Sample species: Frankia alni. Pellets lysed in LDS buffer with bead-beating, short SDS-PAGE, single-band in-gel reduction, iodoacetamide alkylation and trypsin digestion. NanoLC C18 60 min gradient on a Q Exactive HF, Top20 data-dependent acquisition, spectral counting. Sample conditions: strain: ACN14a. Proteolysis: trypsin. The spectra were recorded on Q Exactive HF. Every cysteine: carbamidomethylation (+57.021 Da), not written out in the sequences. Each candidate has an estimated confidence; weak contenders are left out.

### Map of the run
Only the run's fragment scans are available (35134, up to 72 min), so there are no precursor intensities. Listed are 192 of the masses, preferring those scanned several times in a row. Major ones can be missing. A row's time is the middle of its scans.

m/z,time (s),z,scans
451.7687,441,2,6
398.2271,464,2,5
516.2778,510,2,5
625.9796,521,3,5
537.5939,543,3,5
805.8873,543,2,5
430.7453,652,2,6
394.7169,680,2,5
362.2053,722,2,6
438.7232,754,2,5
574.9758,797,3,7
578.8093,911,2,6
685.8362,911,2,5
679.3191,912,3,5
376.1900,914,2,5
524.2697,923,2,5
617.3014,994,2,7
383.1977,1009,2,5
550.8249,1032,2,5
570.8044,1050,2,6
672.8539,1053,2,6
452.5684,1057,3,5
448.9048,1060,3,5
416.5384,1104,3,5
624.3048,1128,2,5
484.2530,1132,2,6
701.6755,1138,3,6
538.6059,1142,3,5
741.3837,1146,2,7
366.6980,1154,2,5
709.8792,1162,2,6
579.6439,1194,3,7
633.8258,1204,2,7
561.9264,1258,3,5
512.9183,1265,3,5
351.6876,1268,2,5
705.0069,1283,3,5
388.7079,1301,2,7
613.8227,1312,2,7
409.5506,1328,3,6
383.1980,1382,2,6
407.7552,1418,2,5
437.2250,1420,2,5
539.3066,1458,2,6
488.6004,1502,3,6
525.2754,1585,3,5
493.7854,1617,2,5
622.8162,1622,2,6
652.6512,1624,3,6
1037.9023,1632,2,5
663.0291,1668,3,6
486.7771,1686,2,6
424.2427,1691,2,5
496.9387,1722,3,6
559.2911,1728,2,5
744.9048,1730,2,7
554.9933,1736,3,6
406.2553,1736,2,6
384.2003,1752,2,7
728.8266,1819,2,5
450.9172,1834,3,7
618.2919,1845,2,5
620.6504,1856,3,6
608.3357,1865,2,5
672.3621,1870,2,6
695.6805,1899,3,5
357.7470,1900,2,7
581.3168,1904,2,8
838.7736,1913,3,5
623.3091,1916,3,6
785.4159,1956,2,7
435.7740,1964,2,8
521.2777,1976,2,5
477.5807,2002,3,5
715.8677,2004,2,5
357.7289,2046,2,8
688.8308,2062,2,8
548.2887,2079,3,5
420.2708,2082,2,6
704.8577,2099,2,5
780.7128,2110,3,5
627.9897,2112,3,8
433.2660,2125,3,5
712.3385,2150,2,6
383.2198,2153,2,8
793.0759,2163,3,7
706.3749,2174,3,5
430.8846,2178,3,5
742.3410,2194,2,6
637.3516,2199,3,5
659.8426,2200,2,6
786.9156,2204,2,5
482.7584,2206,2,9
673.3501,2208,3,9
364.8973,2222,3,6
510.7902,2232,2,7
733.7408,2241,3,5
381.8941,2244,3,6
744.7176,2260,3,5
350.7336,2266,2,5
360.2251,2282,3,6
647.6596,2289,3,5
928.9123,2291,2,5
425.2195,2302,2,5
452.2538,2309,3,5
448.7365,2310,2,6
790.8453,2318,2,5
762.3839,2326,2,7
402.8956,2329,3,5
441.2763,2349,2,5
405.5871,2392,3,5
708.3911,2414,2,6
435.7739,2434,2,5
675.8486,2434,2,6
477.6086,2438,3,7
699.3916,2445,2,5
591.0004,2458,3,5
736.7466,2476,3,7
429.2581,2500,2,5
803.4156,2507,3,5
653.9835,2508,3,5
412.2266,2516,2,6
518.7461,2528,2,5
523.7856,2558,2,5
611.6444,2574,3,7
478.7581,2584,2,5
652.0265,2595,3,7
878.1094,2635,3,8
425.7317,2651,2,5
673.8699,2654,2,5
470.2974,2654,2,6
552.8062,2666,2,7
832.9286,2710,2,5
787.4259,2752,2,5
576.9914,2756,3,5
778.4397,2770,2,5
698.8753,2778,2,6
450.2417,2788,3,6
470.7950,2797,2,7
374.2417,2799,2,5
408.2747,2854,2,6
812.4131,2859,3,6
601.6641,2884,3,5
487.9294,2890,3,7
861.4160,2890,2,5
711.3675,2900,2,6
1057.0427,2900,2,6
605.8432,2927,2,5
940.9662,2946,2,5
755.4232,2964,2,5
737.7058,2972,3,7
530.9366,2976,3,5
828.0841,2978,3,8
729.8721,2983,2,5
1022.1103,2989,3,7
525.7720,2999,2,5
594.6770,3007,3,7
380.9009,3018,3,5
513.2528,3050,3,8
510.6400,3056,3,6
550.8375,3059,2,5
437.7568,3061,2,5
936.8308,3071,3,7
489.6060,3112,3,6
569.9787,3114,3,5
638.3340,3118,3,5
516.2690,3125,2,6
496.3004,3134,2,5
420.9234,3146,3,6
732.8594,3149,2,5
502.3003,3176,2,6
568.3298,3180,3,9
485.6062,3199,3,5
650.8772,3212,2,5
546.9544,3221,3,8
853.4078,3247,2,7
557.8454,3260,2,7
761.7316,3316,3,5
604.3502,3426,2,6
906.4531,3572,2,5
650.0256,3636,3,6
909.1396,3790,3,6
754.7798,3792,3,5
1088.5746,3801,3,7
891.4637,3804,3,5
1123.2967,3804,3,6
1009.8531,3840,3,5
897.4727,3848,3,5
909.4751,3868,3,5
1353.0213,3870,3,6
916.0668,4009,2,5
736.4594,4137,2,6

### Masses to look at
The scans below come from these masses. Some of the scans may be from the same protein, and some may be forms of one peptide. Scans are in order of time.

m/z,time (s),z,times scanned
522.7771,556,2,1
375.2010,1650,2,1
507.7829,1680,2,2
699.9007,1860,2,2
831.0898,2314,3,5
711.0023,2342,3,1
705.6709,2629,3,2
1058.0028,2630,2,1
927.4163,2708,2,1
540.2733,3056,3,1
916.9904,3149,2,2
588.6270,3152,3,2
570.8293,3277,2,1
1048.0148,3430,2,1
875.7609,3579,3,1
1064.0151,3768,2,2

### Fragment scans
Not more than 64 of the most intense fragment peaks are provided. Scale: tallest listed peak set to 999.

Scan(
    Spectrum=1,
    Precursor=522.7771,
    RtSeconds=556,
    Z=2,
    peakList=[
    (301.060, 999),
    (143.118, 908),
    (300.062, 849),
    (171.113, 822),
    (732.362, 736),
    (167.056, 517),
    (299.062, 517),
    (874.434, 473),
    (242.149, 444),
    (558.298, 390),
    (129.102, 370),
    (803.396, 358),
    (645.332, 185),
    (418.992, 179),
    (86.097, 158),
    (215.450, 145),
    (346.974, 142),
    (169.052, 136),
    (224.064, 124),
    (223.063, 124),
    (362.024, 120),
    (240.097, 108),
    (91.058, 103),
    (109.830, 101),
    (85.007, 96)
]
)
Fragment assignments:
ion	m/z
a2	143.118
b2	171.113
b3	242.149
y5	558.298
y6	645.332
y7	732.362
y8	803.396
y9	874.434
Interpretation: AVAASSPQSAR - 99%
From: Oxidoreductase (FRAAL3015, Q0RLE5)

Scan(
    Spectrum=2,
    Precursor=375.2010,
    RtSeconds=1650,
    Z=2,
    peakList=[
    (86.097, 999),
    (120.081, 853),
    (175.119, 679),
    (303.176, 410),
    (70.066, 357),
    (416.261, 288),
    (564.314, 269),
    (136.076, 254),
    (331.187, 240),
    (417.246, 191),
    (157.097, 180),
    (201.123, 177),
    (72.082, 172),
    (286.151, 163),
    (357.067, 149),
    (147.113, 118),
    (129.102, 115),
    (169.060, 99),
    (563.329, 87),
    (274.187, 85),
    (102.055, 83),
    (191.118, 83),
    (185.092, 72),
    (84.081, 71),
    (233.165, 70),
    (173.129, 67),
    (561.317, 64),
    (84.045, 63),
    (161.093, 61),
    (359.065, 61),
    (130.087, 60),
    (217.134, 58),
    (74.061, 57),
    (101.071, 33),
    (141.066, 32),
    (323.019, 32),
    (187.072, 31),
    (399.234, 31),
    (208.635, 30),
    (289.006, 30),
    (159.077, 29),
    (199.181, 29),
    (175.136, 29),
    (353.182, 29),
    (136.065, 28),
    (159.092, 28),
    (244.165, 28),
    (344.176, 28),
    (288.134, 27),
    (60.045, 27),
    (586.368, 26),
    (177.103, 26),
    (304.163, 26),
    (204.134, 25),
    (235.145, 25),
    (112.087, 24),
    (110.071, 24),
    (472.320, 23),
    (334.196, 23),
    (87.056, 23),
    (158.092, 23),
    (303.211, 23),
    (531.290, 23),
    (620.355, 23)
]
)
Fragment assignments: no assignments
Interpretation: no peptide assigned

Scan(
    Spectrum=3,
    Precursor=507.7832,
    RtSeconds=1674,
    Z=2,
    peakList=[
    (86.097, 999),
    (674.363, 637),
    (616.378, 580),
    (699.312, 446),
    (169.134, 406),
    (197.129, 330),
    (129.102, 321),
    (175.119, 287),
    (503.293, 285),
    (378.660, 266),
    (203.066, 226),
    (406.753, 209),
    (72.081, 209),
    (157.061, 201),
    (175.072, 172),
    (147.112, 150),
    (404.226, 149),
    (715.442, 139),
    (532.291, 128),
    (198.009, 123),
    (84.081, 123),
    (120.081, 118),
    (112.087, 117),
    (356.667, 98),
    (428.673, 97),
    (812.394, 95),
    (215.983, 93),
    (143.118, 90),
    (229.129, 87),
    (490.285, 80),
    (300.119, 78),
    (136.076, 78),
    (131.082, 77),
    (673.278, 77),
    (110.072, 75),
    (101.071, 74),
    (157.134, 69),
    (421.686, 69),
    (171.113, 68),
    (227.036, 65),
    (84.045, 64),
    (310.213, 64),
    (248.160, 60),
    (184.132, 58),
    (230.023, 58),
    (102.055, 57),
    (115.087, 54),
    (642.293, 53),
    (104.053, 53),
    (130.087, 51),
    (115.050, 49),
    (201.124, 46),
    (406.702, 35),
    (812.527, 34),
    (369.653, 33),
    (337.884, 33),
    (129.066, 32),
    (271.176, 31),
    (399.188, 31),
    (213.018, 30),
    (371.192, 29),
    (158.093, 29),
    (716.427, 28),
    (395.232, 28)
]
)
Fragment assignments:
ion	m/z
immonium V	72.081
immonium L/I	86.097
immonium R-NH3	112.087
y1-NH3	158.093
a2	175.072
y1	175.119
b2	203.066
y2-NH3	229.129
b3	300.119
internal PVI	310.213
a4	371.192
b4	399.188
y4	404.226
y8^2	406.753
y5	503.293
y6	616.378
y7	715.442
Interpretation: SDPVIVSAAR - 99%
From: Probable acetyl-CoA acetyltransferase (FRAAL3973, Q0RIQ2)

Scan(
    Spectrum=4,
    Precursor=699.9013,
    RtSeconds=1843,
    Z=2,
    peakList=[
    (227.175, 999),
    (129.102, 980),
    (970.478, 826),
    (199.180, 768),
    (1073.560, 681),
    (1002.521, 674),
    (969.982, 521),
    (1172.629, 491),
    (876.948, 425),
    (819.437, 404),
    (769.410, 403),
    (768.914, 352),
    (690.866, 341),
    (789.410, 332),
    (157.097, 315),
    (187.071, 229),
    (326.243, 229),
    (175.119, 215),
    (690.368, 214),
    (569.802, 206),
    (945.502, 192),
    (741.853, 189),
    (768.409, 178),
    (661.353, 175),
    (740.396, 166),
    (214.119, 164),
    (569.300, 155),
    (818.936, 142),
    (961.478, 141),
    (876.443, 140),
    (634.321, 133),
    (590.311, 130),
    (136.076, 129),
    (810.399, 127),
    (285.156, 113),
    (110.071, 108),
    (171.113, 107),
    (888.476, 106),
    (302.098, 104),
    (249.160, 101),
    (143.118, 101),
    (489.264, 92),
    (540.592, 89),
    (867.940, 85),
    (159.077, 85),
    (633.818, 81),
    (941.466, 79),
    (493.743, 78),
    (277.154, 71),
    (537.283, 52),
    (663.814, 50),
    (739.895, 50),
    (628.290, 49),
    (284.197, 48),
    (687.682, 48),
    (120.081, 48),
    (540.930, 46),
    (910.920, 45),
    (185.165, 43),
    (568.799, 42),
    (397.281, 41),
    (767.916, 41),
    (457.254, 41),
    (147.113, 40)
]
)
Fragment assignments:
ion	m/z
y1-H2O	129.102
y1	147.113
a2	199.180
internal GGV	214.119
b2	227.175
internal IVA	284.197
internal GVQ	285.156
b3	326.243
b4	397.281
y5	489.264
y12^2	537.283
y6	590.311
y7	661.353
y8	789.410
y9	888.476
y10	945.502
y11	1002.521
y12	1073.560
y13	1172.629
Interpretation: IIVAGGVQATSTGPK - 99%
From: Probable acetyl-CoA acetyltransferase (FRAAL3973, Q0RIQ2)

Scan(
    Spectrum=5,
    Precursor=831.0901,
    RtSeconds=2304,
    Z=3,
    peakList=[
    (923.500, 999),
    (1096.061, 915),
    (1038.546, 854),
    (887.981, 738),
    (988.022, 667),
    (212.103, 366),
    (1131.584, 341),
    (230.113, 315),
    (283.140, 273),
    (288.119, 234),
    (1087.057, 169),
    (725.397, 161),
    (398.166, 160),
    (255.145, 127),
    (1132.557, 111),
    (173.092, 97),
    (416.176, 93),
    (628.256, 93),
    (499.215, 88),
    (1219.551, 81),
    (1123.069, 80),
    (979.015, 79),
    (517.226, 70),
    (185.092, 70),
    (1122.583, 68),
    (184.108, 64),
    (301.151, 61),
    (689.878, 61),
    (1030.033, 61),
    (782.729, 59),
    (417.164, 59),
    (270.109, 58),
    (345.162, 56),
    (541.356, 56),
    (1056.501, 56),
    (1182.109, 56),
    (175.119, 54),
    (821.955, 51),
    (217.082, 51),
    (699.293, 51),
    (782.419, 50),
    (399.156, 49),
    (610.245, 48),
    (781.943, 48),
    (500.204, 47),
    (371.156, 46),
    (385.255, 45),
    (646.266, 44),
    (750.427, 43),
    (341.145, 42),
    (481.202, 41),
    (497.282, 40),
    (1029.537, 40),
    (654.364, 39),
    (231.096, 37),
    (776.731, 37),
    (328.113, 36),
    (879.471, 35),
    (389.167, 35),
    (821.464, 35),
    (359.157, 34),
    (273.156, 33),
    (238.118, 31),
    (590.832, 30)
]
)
Fragment assignments:
ion	m/z
internal AT	173.092
y1	175.119
b3-H2O	212.103
internal DT	217.082
b3	230.113
internal TE	231.096
internal TAD-H2O	270.109
a4	273.156
b4-H2O	283.140
internal TAD	288.119
b4	301.151
internal ATAD	359.157
y3	385.255
internal TADT	389.167
b5-H2O	398.166
b5	416.176
internal ADTE	417.164
b6-H2O	499.215
b6	517.226
y4	541.356
b7-H2O	628.256
b7	646.266
y12^2	654.364
y13^2	689.878
b8-H2O	699.293
y14^2	725.397
y6-NH3	750.427
y15^2	781.943
y7-NH3	821.464
y16-NH3^2	821.955
y17-NH3^2	879.471
y17^2	887.981
y18^2	923.500
y19-H2O^2	979.015
y19^2	988.022
y20-H2O^2	1029.537
y20-NH3^2	1030.033
y20^2	1038.546
y21-H2O^2	1087.057
y21^2	1096.061
y22-H2O^2	1122.583
y22-NH3^2	1123.069
y22^2	1131.584
y23^2	1182.109
Interpretation: GATADTEADPIAAQAAQAAPERPLR - 99%
From: Citrate synthase (gltA, Q0RUE9)

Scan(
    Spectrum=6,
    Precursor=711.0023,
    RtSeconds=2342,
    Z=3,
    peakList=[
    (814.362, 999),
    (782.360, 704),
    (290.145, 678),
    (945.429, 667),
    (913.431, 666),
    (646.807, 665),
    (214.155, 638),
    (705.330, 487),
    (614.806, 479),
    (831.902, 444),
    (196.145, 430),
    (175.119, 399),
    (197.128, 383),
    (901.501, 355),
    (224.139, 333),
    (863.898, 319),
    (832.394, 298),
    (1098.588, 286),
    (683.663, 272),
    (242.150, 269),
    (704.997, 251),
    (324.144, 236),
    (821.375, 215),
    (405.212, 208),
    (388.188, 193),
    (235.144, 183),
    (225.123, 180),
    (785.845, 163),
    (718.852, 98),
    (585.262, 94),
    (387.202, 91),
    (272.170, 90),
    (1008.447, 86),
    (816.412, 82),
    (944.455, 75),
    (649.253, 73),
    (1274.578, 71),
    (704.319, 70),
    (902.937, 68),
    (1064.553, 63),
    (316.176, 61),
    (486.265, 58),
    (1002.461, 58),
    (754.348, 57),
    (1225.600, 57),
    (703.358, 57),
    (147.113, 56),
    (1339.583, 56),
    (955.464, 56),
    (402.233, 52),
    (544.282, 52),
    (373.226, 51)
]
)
Fragment assignments:
ion	m/z
y1	175.119
internal VP	197.128
a2	214.155
b2-H2O	224.139
b2-NH3	225.123
b2	242.150
y2	290.145
b3-H2O	387.202
b3-NH3	388.188
b3	405.212
b4-H2O	486.265
b5-NH3	544.282
y5-CH4SO	585.262
y10-CH4SO^2	614.806
y10^2	646.807
y5	649.253
y11^2	704.319
prec-H2O^3	704.997
prec-NH3^3	705.330
y13-CH4SO^2	782.360
y12^2	785.845
y13^2	814.362
b7-H2O	821.375
y14^2	863.898
y15-CH4SO^2	913.431
y15^2	945.429
y8	1008.447
Interpretation: QLYVGYDQRPYVPM[Oxidation]DDR - 99%
From: Citrate synthase (gltA, Q0RUE9)

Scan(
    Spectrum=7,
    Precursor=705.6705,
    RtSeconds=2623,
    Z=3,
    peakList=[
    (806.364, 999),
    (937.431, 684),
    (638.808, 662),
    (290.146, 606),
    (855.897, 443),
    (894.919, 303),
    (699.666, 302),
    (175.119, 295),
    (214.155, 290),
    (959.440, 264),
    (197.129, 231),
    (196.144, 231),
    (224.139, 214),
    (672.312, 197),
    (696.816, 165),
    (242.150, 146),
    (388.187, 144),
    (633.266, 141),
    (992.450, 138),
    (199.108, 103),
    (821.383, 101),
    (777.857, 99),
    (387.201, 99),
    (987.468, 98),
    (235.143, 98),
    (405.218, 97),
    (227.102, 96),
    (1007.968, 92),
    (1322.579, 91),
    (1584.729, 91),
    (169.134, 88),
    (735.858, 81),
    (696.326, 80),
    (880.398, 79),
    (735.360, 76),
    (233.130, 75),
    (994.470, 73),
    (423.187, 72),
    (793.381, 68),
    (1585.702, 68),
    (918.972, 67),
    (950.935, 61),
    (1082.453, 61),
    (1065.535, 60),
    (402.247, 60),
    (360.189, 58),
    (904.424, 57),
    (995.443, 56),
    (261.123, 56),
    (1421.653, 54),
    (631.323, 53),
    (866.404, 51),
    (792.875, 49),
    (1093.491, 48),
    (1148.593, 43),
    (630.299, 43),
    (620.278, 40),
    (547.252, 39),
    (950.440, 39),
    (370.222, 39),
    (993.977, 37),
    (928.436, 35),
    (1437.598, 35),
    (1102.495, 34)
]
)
Compared with scan 6, the neutral mass is about 16.00 Da lighter. The peaks in common include scan 6's b2, b3, y1 and y2. Moved by the same mass, divided by the ion's charge: scan 6's y5 to 633.266, y8 to 992.450, y10^2 to 638.808, y11^2 to 696.326, y12^2 to 777.857.
Fragment assignments:
ion	m/z
internal VP-CO	169.134
y1	175.119
internal VP	197.129
a2	214.155
b2-H2O	224.139
internal PY-CO	233.130
b2	242.150
internal PY	261.123
y2	290.146
internal PYV	360.189
b3-H2O	387.201
b3-NH3	388.187
b3	405.218
y10-NH3^2	630.299
y5	633.266
y10^2	638.808
y11^2	696.326
prec-H2O^3	699.666
y12^2	777.857
y13^2	806.364
b7-H2O	821.383
y14^2	855.897
b15-H2O^2	904.424
y15^2	937.431
y8	992.450
y16^2	993.977
y16^2 iso1	994.470
Interpretation: QLYVGYDQRPYVPMDDR - 99%
From: Citrate synthase (gltA, Q0RUE9)

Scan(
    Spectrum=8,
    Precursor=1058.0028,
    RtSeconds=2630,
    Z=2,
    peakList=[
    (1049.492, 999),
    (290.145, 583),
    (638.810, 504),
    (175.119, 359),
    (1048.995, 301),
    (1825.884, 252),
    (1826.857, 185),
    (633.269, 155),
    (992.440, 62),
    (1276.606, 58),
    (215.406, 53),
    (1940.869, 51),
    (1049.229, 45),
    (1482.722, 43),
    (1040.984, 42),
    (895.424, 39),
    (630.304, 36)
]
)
The same neutral mass as scan 7, at another charge and at about the same time. Shared peaks include scan 7's y1, y2, y5, y8 and y10^2.
Fragment assignments:
ion	m/z
y1	175.119
y2	290.145
y10-NH3^2	630.304
y5	633.269
y10^2	638.810
y8	992.440
prec-H2O^2	1048.995
prec-NH3^2	1049.492
y10	1276.606
b12	1482.722
b15	1825.884
b16	1940.869
Interpretation: QLYVGYDQRPYVPMDDR - 90%
From: Citrate synthase (gltA, Q0RUE9)

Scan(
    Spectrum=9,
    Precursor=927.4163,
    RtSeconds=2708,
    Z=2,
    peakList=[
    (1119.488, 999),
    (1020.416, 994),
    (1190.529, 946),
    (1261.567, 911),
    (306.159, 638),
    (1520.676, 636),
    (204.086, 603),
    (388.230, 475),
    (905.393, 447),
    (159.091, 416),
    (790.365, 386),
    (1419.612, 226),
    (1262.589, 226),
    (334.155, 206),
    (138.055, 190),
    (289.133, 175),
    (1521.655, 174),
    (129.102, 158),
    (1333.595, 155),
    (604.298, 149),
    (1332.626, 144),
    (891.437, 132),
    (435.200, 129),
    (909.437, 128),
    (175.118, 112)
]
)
Fragment assignments:
ion	m/z
immonium W	159.091
y1	175.118
a2	306.159
b2	334.155
y4	388.230
b3	435.200
y6	604.298
y8	790.365
y9	905.393
y10	1020.416
y11	1119.488
y12	1190.529
y13	1261.567
y14	1332.626
y15	1419.612
y16	1520.676
Interpretation: WFTSAAAVDDGETDAAAR - 99%
From: Tetratrico peptide repeat group 5 domain-containing protein (FRAAL5190, Q0RFB6)

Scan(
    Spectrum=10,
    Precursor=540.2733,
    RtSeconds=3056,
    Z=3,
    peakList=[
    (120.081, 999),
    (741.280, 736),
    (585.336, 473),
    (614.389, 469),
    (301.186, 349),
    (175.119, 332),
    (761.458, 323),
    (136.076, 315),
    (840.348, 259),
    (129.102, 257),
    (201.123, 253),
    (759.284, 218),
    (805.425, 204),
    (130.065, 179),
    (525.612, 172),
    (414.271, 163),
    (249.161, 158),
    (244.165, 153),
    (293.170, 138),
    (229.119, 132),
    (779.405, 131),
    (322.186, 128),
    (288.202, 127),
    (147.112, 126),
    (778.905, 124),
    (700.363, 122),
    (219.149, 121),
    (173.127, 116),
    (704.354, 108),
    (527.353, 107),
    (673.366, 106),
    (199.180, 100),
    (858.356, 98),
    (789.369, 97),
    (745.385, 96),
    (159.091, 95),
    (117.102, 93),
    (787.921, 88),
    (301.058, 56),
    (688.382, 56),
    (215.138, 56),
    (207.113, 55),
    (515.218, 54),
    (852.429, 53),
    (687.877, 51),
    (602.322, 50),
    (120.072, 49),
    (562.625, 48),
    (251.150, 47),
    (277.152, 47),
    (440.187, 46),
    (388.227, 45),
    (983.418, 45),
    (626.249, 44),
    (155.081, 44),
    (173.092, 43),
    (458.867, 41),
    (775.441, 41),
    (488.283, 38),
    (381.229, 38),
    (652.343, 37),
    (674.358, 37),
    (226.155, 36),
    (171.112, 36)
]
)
Fragment assignments:
ion	m/z
immonium F	120.081
y1-H2O	129.102
y1	147.112
internal GP	155.081
internal IG	171.112
internal SL-CO	173.127
internal SL	201.123
y2-H2O	226.155
y2	244.165
y3	301.186
y7^2	381.229
y4	414.271
b4-H2O	440.187
y9^2	488.283
y5	527.353
y6	614.389
b6-H2O	626.249
y13^2	687.877
y13^2 iso1	688.382
b7-H2O	741.280
y14^2	745.385
b7	759.284
y7	761.458
b8-H2O	840.348
b8	858.356
Interpretation: EDGREGDVFSLIGPK - 99%
From: DNA 3'-5' helicase (FRAAL6703, Q0RB62)

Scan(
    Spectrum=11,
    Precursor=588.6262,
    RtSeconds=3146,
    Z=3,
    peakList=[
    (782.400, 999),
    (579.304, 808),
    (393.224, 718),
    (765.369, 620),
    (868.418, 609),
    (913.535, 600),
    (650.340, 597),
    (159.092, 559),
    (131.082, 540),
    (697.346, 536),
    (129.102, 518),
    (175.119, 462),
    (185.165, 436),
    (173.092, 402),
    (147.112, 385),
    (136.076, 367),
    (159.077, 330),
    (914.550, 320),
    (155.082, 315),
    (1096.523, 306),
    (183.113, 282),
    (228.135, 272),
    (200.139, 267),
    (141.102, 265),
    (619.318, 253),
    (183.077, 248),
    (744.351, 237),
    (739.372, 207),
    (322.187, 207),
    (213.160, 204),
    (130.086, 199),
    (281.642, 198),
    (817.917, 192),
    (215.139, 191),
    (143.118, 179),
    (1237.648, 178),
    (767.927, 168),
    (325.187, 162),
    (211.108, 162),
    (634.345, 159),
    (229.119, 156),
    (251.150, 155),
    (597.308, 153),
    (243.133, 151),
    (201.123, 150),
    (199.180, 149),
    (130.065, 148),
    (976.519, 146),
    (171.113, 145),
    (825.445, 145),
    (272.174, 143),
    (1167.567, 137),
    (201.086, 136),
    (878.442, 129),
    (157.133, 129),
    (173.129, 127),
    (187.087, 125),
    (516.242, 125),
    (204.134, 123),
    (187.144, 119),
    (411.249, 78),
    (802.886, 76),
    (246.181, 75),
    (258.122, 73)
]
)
Fragment assignments:
ion	m/z
internal GL-CO	143.118
immonium W	159.092
internal GL	171.113
a2	173.092
y1	175.119
b2-H2O	183.077
internal LT-CO	187.144
b2	201.086
internal LD-CO	201.123
internal LT	215.139
internal LD	229.119
internal EL	243.133
internal AW	258.122
y4-NH3^2	281.642
y2	322.187
y3	393.224
internal TREE	516.242
y4	579.304
y5	650.340
y11^2	697.346
b7-H2O	739.372
y6	765.369
y13^2	782.400
y14^2	817.917
b8-H2O	868.418
y7	878.442
b10-H2O	1096.523
b11-H2O	1167.567
Interpretation: EAGLTREELDAWAFR - 99%
From: Probable acetyl-CoA acetyltransferase (FRAAL3973, Q0RIQ2)

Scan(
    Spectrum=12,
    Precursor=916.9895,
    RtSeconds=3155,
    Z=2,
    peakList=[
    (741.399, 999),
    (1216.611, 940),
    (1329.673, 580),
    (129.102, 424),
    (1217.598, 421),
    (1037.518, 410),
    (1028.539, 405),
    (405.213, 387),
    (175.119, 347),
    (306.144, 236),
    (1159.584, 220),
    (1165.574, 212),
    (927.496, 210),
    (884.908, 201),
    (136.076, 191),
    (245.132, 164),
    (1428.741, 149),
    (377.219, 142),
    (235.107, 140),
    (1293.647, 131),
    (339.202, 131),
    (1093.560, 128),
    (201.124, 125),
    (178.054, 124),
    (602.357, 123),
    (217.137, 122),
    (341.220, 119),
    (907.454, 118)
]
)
Fragment assignments:
ion	m/z
immonium Y	136.076
y1	175.119
b2	235.107
b3	306.144
internal AAVV	341.220
a4	377.219
b4	405.213
y7	741.399
y9	927.496
y10	1028.539
y11	1159.584
y12	1216.611
y13	1329.673
y14	1428.741
Interpretation: YAAVVLGMTSVPGQAVNR - 99%
From: Probable acetyl-CoA acetyltransferase (FRAAL3973, Q0RIQ2)

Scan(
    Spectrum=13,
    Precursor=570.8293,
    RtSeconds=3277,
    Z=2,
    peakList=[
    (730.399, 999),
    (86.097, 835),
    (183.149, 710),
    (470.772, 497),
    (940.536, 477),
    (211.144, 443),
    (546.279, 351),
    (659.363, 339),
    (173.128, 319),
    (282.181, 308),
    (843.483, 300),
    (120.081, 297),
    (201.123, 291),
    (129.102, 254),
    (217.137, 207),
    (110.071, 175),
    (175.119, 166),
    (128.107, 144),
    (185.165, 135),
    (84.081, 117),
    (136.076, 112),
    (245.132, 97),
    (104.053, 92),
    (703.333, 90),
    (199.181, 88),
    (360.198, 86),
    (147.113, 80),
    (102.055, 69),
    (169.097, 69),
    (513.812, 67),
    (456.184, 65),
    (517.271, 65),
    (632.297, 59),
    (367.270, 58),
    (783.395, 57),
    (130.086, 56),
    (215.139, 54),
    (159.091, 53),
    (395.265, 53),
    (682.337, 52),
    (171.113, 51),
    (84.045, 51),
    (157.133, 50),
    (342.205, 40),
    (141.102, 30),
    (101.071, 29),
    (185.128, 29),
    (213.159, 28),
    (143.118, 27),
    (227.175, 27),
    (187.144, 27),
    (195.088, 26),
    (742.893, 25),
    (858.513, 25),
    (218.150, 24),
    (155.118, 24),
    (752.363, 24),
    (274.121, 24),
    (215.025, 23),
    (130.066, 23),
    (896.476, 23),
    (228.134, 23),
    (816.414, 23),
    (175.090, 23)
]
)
Fragment assignments:
ion	m/z
immonium L/I	86.097
internal LA-CO	157.133
immonium W	159.091
a2	173.128
y1	175.119
internal PL-CO	183.149
internal LA	185.128
b2	201.123
internal PL	211.144
internal PLA	282.181
y3	360.198
internal PLAL	395.265
y8^2	470.772
y4	546.279
y5	659.363
y6	730.399
y7	843.483
y8	940.536
Interpretation: VTPLALWNAR - 99%
From: DNA 3'-5' helicase (FRAAL6703, Q0RB62)

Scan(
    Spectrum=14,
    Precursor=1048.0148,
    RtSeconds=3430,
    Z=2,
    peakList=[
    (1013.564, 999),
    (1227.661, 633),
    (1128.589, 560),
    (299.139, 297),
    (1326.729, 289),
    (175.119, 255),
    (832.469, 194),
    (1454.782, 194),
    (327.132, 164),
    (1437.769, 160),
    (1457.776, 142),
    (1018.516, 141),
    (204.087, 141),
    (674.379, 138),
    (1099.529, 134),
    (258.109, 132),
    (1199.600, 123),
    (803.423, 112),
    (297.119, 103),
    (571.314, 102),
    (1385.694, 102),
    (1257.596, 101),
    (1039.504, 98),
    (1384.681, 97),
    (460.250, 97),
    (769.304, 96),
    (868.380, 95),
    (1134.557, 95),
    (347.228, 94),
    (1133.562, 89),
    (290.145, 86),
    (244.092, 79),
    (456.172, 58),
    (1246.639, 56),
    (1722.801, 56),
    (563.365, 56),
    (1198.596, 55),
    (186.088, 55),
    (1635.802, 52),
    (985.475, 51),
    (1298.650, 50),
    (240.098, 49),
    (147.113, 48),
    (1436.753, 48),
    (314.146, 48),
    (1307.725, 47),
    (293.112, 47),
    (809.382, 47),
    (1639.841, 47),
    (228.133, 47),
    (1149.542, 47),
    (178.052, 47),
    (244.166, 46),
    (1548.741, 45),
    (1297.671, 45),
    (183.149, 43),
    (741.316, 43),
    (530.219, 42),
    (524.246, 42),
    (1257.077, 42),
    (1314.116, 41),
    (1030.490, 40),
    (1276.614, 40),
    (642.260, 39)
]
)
Fragment assignments:
ion	m/z
y1	175.119
internal GQ	186.088
internal QV	228.133
y2	290.145
internal YE	293.112
a2	299.139
internal GQQ	314.146
b2	327.132
b3	456.172
y4	460.250
y6	674.379
a6	741.316
b6	769.304
y7	803.423
b7	868.380
y9	1013.564
prec-NH3^2	1039.504
y10	1128.589
y11	1227.661
y12	1326.729
y13-H2O	1436.753
y13-NH3	1437.769
y13	1454.782
b14	1635.802
y15	1639.841
Interpretation: YYEGQQVVDPIETLAVDR - 90%
From: Serine hydroxymethyltransferase (glyA, Q0RRM8)

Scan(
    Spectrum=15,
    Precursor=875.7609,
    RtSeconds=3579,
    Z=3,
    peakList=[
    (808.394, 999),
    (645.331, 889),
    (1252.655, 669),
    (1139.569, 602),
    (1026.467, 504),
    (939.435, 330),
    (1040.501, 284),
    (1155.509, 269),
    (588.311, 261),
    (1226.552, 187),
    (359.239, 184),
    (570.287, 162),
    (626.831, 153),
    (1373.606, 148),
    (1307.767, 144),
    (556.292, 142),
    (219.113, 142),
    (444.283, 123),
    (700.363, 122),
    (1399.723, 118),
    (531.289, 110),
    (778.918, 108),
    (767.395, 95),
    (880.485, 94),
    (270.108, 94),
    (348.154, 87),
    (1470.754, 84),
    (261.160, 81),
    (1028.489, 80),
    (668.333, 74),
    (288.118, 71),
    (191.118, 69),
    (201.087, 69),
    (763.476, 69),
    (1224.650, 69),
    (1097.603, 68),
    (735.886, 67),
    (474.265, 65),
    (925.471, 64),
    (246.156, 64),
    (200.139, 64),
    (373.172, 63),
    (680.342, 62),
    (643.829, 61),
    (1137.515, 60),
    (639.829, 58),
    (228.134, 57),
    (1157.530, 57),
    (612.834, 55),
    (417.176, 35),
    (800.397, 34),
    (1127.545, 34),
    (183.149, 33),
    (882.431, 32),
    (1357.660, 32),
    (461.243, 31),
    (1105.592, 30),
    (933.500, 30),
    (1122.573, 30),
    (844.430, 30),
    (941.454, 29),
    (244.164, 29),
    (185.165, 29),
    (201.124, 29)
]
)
Fragment assignments:
ion	m/z
internal FA-CO	191.118
internal AE	201.087
internal FA	219.113
y2	246.156
internal IF	261.160
internal AES-H2O	270.108
internal AES	288.118
internal FAE	348.154
y3	359.239
b4	373.172
y4	474.265
y5	531.289
b11^2	570.287
y6	588.311
b12^2	626.831
y7	645.331
internal PARIDD	668.333
b7-NH3	680.342
b13^2	700.363
b14^2	735.886
b15^2	800.397
y8	808.394
b9	925.471
y9	939.435
y10	1026.467
b10	1040.501
b11	1139.569
y11	1155.509
a12	1224.650
y12	1226.552
b12	1252.655
y13	1373.606
b13	1399.723
b14	1470.754
Interpretation: SGLDPARIDDVIFAESMYGGGDLAR - 99%
From: Probable acetyl-CoA acetyltransferase (FRAAL3973, Q0RIQ2)

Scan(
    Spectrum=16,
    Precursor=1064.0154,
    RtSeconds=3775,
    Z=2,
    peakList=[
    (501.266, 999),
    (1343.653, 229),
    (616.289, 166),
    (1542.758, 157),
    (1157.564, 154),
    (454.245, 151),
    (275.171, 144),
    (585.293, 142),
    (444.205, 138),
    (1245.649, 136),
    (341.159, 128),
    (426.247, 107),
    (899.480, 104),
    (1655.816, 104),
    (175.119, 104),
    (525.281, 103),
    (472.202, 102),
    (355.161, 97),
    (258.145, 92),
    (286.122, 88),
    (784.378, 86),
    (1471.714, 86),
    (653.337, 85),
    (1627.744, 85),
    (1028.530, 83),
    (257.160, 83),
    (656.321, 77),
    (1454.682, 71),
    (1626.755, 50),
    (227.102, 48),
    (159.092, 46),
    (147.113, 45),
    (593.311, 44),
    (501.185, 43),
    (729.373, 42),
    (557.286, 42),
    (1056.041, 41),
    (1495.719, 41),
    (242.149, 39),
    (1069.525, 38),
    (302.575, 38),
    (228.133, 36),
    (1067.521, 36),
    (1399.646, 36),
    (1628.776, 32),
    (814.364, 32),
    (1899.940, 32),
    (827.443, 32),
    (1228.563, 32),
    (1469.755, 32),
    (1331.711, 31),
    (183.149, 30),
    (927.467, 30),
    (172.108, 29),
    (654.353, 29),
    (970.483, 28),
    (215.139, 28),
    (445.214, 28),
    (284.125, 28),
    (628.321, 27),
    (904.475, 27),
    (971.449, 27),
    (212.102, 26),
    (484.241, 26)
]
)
Fragment assignments:
ion	m/z
y1	147.113
immonium W	159.092
internal PE	227.102
y2-H2O	257.160
y2-NH3	258.145
y2	275.171
b3	286.122
internal PGW	341.159
internal PEQ	355.161
a4	444.205
internal PGWL	454.245
b4	472.202
y4-NH3	484.241
y4	501.266
internal PGWLA	525.281
a5	557.286
b5	585.293
y5	616.289
internal PGWLAQ	653.337
b6	656.321
y6	729.373
b7	784.378
y8	899.480
y9	1028.530
y10	1157.564
b10	1228.563
y11	1343.653
y12-NH3	1454.682
y12	1471.714
y13	1542.758
b14	1626.755
y14	1655.816
Interpretation: MPGWLAQWEEGLLDPEQK - 99%
From: Citrate synthase (gltA, Q0RUE9)

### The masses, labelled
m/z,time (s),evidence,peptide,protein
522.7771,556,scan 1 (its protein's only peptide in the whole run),AVAASSPQSAR,Oxidoreductase (Q0RLE5) (rests on one peptide)
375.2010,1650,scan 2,unassigned,-
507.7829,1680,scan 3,SDPVIVSAAR,Probable acetyl-CoA acetyltransferase (Q0RIQ2)
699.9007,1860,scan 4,IIVAGGVQATSTGPK,Probable acetyl-CoA acetyltransferase (Q0RIQ2)
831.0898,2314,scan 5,GATADTEADPIAAQAAQAAPERPLR,gltA
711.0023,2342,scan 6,QLYVGYDQRPYVPM[Oxidation]DDR,gltA
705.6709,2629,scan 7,QLYVGYDQRPYVPMDDR,gltA
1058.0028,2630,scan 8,QLYVGYDQRPYVPMDDR,gltA
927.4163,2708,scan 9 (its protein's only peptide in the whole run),WFTSAAAVDDGETDAAAR,Tetratrico peptide repeat group 5 domain-containing protein (Q0RFB6) (rests on one peptide)
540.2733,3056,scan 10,EDGREGDVFSLIGPK,DNA 3'-5' helicase (Q0RB62)
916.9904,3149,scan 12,YAAVVLGMTSVPGQAVNR,Probable acetyl-CoA acetyltransferase (Q0RIQ2)
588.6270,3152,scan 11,EAGLTREELDAWAFR,Probable acetyl-CoA acetyltransferase (Q0RIQ2)
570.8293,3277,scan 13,VTPLALWNAR,DNA 3'-5' helicase (Q0RB62)
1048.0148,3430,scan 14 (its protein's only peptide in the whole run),YYEGQQVVDPIETLAVDR,glyA (rests on one peptide)
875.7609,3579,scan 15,SGLDPARIDDVIFAESMYGGGDLAR,Probable acetyl-CoA acetyltransferase (Q0RIQ2)
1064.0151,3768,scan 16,MPGWLAQWEEGLLDPEQK,gltA

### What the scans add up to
- Scans 3, 4, 11, 12 and 15: 5 peptides of Probable acetyl-CoA acetyltransferase (FRAAL3973, Q0RIQ2). These scans cover residues 2-11, 42-84, 107-121 and 163-177 of its 390 residues.
- Scans 5, 6, 7, 8 and 16: 3 peptides of Citrate synthase (gltA, Q0RUE9). These scans cover residues 391-408 and 414-455 of its 455 residues.
- Scans 10 and 13: 2 peptides of DNA 3'-5' helicase (FRAAL6703, Q0RB62). These scans cover residues 43-52 and 324-338 of its 573 residues.